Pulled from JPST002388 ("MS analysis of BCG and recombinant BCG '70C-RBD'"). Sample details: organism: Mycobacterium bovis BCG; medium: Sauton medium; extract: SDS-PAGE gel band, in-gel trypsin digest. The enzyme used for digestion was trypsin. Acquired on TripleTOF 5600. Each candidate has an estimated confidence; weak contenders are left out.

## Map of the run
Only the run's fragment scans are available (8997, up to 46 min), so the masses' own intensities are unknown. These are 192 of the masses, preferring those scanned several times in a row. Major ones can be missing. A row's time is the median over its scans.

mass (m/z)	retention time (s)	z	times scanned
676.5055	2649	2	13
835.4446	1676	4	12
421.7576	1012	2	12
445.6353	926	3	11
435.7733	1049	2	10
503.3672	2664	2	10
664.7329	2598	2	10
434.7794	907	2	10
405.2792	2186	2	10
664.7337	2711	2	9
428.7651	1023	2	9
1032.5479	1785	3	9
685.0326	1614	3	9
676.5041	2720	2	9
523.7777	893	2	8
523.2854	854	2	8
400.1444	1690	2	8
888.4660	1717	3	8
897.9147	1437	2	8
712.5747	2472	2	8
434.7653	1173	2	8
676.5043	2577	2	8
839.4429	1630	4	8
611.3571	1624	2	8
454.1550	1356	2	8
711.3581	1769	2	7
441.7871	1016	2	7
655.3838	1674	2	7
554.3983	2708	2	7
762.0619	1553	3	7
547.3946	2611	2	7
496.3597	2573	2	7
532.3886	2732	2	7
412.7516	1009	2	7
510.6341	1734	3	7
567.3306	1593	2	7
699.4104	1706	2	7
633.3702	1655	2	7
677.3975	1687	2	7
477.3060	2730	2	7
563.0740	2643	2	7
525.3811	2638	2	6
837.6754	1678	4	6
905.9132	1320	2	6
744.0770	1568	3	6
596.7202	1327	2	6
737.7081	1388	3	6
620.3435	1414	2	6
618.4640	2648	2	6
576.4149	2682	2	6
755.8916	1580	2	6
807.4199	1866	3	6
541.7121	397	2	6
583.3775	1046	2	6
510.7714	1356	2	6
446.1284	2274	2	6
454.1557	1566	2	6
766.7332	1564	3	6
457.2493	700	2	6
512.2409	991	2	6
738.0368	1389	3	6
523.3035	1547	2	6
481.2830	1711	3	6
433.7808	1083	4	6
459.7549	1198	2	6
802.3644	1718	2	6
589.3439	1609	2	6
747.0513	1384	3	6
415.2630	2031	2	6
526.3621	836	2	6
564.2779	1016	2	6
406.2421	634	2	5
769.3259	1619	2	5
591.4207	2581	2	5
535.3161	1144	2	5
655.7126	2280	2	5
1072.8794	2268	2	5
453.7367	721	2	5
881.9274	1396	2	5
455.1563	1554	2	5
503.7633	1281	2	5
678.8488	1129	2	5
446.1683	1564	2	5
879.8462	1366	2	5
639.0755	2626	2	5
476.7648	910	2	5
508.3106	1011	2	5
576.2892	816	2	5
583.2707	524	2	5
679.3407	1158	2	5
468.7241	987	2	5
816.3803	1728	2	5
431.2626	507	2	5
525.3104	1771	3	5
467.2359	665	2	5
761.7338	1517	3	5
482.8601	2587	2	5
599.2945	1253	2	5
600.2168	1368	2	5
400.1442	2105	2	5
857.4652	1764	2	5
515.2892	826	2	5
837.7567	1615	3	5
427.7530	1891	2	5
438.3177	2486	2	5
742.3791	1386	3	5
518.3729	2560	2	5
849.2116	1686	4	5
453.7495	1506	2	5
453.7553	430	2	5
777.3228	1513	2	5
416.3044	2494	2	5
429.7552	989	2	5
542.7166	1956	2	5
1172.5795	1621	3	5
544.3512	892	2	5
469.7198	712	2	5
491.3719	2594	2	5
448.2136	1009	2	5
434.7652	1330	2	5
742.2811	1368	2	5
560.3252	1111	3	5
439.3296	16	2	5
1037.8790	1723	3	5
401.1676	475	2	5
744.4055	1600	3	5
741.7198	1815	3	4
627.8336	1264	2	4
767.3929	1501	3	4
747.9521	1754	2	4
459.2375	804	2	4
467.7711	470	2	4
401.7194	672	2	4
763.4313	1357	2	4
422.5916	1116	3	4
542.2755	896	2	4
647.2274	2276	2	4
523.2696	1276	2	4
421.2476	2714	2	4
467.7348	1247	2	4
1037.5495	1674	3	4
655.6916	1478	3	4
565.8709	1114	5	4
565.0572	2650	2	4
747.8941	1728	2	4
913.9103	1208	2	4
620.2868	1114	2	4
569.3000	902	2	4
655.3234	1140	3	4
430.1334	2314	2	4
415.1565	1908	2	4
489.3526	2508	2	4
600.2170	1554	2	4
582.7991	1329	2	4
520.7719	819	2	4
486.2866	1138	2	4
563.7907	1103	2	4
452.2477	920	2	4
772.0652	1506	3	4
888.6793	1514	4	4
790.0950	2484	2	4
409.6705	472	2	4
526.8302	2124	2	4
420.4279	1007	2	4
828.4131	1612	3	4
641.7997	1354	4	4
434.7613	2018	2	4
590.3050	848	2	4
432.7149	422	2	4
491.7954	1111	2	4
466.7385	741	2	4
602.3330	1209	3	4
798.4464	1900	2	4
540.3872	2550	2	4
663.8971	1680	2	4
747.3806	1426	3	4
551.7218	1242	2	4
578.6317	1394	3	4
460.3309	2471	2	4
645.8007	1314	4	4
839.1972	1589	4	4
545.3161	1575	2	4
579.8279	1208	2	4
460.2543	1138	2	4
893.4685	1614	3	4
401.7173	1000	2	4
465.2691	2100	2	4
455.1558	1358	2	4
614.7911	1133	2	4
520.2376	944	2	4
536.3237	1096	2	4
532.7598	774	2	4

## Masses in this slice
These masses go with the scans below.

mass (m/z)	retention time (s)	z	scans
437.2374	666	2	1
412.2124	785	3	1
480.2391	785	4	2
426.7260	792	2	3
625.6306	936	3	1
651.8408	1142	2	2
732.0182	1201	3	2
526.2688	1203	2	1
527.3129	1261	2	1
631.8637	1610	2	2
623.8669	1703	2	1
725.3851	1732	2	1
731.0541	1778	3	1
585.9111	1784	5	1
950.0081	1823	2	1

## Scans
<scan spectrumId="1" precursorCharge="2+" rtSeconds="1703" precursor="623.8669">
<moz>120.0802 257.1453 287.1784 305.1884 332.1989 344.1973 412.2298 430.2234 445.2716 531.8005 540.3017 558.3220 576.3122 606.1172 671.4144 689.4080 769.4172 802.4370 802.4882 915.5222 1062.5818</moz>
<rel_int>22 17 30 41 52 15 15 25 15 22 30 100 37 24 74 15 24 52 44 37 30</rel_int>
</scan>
Leading candidate: IAFLMLPGVGTK (confidence 90%)
Ion assignments:
558.32 y6+
671.41 y7+
802.44 y8+
332.20 b3+
576.31 b5+
915.52 y9+
540.30 y6-H2O+
1062.58 y10+
120.08 Imm-F
531.80 y10++
445.27 b4+
689.41 b6+

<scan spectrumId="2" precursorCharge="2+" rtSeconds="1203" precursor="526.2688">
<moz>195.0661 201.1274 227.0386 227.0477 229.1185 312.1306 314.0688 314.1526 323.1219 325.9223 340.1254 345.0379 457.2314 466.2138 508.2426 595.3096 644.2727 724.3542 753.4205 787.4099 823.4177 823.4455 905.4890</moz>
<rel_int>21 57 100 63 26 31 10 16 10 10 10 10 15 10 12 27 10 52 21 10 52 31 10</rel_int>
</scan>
Leading candidate: DIVEYVADK (confidence 90%)
Ion assignments:
823.42 y7+
724.35 y6+
595.31 y5+
229.12 b2+
457.23 b4+

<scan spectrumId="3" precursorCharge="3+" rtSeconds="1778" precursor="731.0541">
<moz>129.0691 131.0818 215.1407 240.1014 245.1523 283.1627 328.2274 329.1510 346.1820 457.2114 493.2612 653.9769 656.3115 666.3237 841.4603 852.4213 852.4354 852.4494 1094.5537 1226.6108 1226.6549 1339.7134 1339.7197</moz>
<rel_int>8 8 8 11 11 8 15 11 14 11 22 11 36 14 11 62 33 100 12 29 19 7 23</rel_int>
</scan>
Leading candidate: TLIAELEAQQELPVYFGNR (confidence 99%)
Ion assignments:
656.31 y5+
852.44 y7+
1226.61 b11+
493.26 y4+
328.23 b3+
346.18 y3+
1094.55 y9+
329.15 y3-NH3+
841.46 b8+
215.14 b2+
1339.71 b12+

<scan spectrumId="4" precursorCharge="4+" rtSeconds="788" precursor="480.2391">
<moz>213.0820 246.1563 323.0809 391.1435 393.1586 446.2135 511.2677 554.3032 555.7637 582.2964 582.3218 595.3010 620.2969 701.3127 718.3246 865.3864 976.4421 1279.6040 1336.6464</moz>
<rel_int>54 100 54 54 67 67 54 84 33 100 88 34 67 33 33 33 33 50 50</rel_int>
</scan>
Leading candidate: GERPAAPEFPDRHPDAR (confidence 90%)
Ion assignments:
246.16 y2+
582.30 b6+
554.30 a6+
446.21 y11+++
620.30 y10++
511.27 b5+
1336.65 y11+
595.30 y5+
718.32 internal-PDRHPD

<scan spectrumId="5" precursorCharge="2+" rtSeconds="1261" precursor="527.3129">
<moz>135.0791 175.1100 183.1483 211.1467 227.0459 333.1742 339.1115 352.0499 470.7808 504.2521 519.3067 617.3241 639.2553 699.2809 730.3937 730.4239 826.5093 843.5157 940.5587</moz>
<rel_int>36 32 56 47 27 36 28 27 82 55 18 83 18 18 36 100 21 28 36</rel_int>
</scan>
Leading candidate: IPILIGGGGEK (confidence 90%)
Ion assignments:
730.42 y8+
617.32 y7+
470.78 y10++
183.15 a2+
504.25 y6+
211.15 b2+
333.17 y3+
940.56 y10+
843.52 y9+

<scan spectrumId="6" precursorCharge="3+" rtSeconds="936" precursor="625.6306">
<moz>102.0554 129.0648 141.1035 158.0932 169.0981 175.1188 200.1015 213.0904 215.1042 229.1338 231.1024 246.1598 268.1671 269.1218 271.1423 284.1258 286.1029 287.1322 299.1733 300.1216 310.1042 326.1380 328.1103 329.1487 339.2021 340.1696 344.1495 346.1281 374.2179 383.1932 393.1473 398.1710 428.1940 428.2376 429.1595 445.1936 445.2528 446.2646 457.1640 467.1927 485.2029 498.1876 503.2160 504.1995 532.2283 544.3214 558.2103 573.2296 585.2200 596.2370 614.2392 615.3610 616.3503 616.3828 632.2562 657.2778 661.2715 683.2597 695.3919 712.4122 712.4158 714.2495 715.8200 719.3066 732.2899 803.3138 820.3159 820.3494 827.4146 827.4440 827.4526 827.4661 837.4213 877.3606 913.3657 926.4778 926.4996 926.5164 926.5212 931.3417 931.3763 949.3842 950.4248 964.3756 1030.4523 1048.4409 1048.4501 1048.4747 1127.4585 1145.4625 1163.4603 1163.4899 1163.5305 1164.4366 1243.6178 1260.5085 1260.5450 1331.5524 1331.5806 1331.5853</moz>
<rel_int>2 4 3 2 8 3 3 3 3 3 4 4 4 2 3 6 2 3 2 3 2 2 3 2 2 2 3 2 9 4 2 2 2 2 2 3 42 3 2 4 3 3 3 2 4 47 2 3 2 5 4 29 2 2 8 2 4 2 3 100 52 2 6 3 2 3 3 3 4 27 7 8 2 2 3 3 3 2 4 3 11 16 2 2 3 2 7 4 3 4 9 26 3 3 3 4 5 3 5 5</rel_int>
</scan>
Leading candidate: GAASSEESTEVDPAVAQAR (confidence 99%)
Ion assignments:
712.41 y7+
544.32 y5+
445.25 y4+
615.36 y6+
827.44 y8+
949.38 b10+
931.38 b10-H2O+
374.22 y3+
1163.46 b12+
169.10 internal-PA
632.26 b7+
284.13 internal-DPA
1260.51 b13+
383.19 internal-VDPA
268.17 internal-PAV
1145.46 b12-H2O+
246.16 y2+
614.24 b7-H2O+
129.06 b2+
200.10 b3+
503.22 b6+
695.39 y7-NH3+
229.13 y2-NH3+
271.14 internal-AQA
215.10 internal-VD
287.13 b4+
485.20 b6-H2O+
820.32 b9+
141.10 internal-PA-CO
926.50 y9+
175.12 y1+
1243.62 y12+
445.19 internal-TEVD
1030.45 b11-H2O+
1331.55 b14+
1048.44 b11+
269.12 b4-H2O+
299.17 internal-VAQ
339.20 internal-PAVA
102.06 Imm-E
158.09 y1-NH3+

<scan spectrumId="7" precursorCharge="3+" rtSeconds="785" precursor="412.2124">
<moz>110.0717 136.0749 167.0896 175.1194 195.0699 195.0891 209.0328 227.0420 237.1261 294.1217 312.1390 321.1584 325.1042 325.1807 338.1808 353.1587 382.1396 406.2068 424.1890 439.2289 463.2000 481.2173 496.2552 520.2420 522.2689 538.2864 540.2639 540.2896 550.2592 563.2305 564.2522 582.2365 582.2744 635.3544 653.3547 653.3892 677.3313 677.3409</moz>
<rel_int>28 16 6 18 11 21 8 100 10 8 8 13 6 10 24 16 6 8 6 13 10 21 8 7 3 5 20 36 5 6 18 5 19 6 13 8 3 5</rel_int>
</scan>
Leading candidate: HGSAAGTLTTYR (confidence 99%)
Ion assignments:
110.07 Imm-H
338.18 y2+
195.09 b2+
481.22 b6+
582.27 b7+
175.12 y1+
564.25 b7-H2O+
353.16 b4+
136.07 Imm-Y
321.16 y2-NH3+
439.23 y3+
653.35 y5+
463.20 b6-H2O+
406.21 prec-H2O+++
167.09 a2+
424.19 b5+
635.35 y5-H2O+
677.34 b8-H2O+
522.27 y4-H2O+

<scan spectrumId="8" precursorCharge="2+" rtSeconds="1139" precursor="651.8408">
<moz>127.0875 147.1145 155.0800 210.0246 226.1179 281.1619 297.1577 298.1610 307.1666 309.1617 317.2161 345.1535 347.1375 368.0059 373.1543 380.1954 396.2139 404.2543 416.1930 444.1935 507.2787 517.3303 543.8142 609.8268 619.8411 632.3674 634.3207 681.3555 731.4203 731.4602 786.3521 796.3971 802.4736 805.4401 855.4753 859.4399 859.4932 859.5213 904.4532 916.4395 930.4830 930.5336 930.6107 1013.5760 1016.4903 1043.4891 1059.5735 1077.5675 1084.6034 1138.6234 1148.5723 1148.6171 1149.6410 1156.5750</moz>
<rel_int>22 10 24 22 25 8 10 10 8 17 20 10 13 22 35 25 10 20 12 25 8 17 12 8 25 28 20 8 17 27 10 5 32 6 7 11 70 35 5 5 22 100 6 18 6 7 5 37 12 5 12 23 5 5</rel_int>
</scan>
Leading candidate: GPAM[Oxidation]AGAVDLSGIK (confidence 99%)
Ion assignments:
930.53 y10+
859.49 y9+
1077.57 y11+
373.15 b4+
802.47 y8+
632.37 y6+
619.84 prec-CH4SO++
226.12 b3+
380.20 b5-CH4SO+
444.19 b5+
155.08 b2+
1148.62 y12+
127.09 a2+
317.22 y3+
404.25 y4+
517.33 y5+
731.42 y7+
347.14 internal-AM[Oxidation]AG
1084.60 y12-CH4SO+
147.11 y1+
786.35 b9+
1043.49 b12+
1059.57 y11-H2O+
1156.58 b13+

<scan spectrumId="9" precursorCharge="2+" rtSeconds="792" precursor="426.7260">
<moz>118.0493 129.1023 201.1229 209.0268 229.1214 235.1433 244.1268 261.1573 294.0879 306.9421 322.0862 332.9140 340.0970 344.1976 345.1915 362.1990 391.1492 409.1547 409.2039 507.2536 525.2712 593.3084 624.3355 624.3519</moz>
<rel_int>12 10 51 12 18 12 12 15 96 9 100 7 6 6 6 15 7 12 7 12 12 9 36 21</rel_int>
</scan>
Leading candidate: DIVYTNK (confidence 99%)
Ion assignments:
201.12 a2+
624.34 y5+
229.12 b2+
261.16 y2+
362.20 y3+
525.27 y4+
244.13 y2-NH3+
507.25 y4-H2O+
129.10 y1-H2O+
344.20 y3-H2O+

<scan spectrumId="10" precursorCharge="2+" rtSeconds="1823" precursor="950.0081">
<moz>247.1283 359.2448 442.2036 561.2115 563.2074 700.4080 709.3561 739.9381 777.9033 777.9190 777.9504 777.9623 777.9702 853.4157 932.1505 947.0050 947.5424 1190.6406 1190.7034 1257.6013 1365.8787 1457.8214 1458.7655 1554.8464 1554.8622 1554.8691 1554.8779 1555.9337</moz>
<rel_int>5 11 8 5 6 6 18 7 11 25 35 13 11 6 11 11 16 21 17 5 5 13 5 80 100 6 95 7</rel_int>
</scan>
Leading candidate: GTGEPPGIGSVGGLFVDALR (confidence 90%)
Ion assignments:
1554.86 y16+
777.95 y16++
1190.64 y12+
709.36 b8+
947.54 y9+
1457.82 y15+
359.24 y3+
442.20 b5+
853.42 b10+

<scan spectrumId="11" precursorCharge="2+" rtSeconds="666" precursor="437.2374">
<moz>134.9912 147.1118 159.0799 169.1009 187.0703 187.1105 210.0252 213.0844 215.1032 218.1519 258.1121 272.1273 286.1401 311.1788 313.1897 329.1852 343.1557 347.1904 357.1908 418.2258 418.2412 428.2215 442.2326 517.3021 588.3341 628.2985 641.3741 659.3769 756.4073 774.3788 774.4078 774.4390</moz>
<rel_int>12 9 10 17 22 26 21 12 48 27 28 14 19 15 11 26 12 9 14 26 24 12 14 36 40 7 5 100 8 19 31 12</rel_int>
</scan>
Leading candidate: VDAAVAEAK (confidence 99%)
Ion assignments:
659.38 y7+
215.10 b2+
588.33 y6+
517.30 y5+
774.41 y8+
218.15 y2+
329.19 y3-H2O+
418.23 y4+
187.11 a2+
187.07 internal-DA
286.14 b3+
313.19 internal-AAVA
147.11 y1+
347.19 y3+
641.37 y7-H2O+

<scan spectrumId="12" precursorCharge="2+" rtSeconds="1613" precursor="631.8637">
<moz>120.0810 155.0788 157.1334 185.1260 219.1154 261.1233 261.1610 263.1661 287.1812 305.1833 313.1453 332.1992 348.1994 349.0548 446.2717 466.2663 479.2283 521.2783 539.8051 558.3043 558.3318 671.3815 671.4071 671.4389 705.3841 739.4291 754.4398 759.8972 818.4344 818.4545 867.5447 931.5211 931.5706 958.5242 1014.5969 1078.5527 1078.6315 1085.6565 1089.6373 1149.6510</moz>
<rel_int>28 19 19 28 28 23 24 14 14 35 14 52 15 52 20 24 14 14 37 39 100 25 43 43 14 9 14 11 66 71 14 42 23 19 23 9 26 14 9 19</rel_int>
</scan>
Compared with scan 1, this peptide measures about 15.99 Da heavier. Recurring here: that scan's b3+, y6+ and y7+. Moved by the same mass, divided by the ion's charge: that scan's y8+ to 818.43, y9+ to 931.52, y10++ to 539.81.
Leading candidate: IAFLM[Oxidation]LPGVGTK (confidence 99%)
Ion assignments:
558.33 y6+
818.43 y8+
332.20 b3+
671.41 y7+
931.52 y9+
539.81 y10++
305.18 y3+
185.13 b2+
120.08 Imm-F
466.27 y9++
261.16 internal-FL
1014.60 y10-CH4SO+
157.13 a2+
958.52 b9+
1149.65 y11+
479.23 internal-AFLM[Oxidation]
521.28 internal-FLM[Oxidation]L
754.44 y8-CH4SO+

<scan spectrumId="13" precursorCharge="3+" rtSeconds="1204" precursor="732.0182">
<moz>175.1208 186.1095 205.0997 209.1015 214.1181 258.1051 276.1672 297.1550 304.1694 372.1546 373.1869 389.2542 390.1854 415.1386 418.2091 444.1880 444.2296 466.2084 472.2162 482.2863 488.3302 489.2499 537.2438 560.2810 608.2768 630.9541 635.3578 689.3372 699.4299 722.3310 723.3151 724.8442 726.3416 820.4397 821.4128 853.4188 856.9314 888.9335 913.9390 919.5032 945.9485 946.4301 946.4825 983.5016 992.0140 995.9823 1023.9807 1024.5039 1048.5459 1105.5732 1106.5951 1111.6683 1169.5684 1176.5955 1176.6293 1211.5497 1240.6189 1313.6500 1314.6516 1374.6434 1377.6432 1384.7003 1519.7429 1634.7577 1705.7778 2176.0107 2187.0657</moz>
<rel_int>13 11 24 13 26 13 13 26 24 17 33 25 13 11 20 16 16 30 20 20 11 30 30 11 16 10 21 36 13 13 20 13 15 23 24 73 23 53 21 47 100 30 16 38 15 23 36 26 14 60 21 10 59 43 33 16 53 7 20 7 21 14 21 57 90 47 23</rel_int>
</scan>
Leading candidate: FGVNAADAAHAGEYGQM[Oxidation]VTLR (confidence 99%)
Ion assignments:
945.95 y18++
1705.78 y16+
853.42 y16++
1105.57 y10-CH4SO+
1169.57 y10+
1634.76 y15+
888.93 y17++
1240.62 y11+
919.50 y8-CH4SO+
983.50 y8+
689.34 y12++
1023.98 y20++
489.25 b5+
214.12 internal-VN
389.25 y3+
205.10 b2+
304.17 b3+
821.41 y16-CH4SO++
820.44 y7+
856.93 y17-CH4SO++
1377.64 y12+
1519.74 y14+
635.36 y5+
418.21 b4+
472.22 b5-NH3+
372.15 internal-NAAD
1211.55 b13+
726.34 prec-NH3+++
1048.55 y9-CH4SO+
1384.70 y13-CH4SO+
724.84 y13++
175.12 y1+
276.17 a3+
488.33 y4+
560.28 b6+

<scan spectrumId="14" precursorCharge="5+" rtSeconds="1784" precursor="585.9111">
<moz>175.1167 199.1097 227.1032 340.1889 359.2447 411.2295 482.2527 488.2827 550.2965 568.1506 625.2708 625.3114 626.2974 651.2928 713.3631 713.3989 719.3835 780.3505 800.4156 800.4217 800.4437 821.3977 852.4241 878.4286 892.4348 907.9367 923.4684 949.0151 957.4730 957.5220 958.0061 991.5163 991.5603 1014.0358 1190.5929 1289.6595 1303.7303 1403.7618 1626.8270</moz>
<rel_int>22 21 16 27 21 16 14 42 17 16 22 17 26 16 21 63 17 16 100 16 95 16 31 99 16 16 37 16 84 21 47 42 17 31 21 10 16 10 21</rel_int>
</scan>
Leading candidate: VPGPHFDAGIAGAVLHSTADLVSGAPELAR (confidence 90%)
Ion assignments:
878.43 b9+
957.47 b20++
713.40 y7+
488.28 y4+
991.52 b10+
1014.04 b21++
340.19 internal-PEL
175.12 y1+
625.27 internal-PHFDAG
199.11 internal-PE-CO
359.24 y3+
1190.59 b13+
1626.83 b17+
227.10 internal-PE
651.29 internal-PGPHFD
800.42 y8+
821.40 b8+
1289.66 b14+

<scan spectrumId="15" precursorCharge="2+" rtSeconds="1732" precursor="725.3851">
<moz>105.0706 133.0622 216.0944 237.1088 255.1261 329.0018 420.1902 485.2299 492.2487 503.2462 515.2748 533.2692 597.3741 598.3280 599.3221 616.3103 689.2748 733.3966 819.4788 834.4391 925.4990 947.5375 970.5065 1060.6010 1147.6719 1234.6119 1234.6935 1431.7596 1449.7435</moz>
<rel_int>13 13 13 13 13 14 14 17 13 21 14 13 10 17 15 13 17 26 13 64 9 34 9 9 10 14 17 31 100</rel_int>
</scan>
Leading candidate: TNSSLLTSILTYH (confidence 99%)
Ion assignments:
834.44 y7+
947.54 y8+
733.40 y6+
503.25 b5+
485.23 b5-H2O+
598.33 b6-H2O+
420.19 y3+
216.09 b2+
533.27 y4+
1060.60 y9+

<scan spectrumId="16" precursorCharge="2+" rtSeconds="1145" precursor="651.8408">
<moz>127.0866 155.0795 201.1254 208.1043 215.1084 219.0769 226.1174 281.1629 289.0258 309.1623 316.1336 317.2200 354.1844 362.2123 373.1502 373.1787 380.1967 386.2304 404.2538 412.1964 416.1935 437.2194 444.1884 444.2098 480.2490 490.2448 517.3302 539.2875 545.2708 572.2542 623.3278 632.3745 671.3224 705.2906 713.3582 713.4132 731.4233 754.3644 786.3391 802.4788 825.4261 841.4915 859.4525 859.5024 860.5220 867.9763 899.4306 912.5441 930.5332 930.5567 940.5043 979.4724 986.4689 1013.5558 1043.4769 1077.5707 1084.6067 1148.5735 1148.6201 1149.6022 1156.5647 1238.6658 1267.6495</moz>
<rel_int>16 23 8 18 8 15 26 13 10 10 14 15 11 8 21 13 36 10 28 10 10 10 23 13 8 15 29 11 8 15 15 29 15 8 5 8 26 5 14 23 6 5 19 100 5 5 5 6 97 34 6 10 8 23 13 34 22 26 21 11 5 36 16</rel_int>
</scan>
Same precursor as scan 8 and at about the same time. Shared peaks include that scan's y4+, y5+, y7+, y8+, y9+, y10+, y11+ and y12+.
Leading candidate: GPAM[Oxidation]AGAVDLSGIK (confidence 99%)
Ion assignments:
859.50 y9+
930.53 y10+
380.20 b5-CH4SO+
1077.57 y11+
517.33 y5+
404.25 y4+
226.12 b3+
731.42 y7+
444.19 b5+
155.08 b2+
802.48 y8+
1084.61 y12-CH4SO+
1148.62 y12+
373.15 b4+
208.10 b3-H2O+
127.09 a2+
317.22 y3+
572.25 b7+
623.33 y13++
671.32 b8+
786.34 b9+
316.13 internal-PAM[Oxidation]
1043.48 b12+
539.29 y11++
437.22 b6-CH4SO+
713.41 y7-H2O+
986.47 b11+
201.13 internal-LS
841.49 y9-H2O+
899.43 b10+
1156.56 b13+

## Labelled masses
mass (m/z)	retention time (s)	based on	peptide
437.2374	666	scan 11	VDAAVAEAK
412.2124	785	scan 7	HGSAAGTLTTYR
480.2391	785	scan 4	GERPAAPEFPDRHPDAR
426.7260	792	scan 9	DIVYTNK
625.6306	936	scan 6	GAASSEESTEVDPAVAQAR
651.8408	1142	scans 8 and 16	GPAM[Oxidation]AGAVDLSGIK
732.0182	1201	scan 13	FGVNAADAAHAGEYGQM[Oxidation]VTLR
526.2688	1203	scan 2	DIVEYVADK
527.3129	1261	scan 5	IPILIGGGGEK
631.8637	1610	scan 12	IAFLM[Oxidation]LPGVGTK
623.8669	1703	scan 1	IAFLMLPGVGTK
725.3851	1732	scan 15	TNSSLLTSILTYH
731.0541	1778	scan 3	TLIAELEAQQELPVYFGNR
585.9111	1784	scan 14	VPGPHFDAGIAGAVLHSTADLVSGAPELAR
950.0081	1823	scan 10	GTGEPPGIGSVGGLFVDALR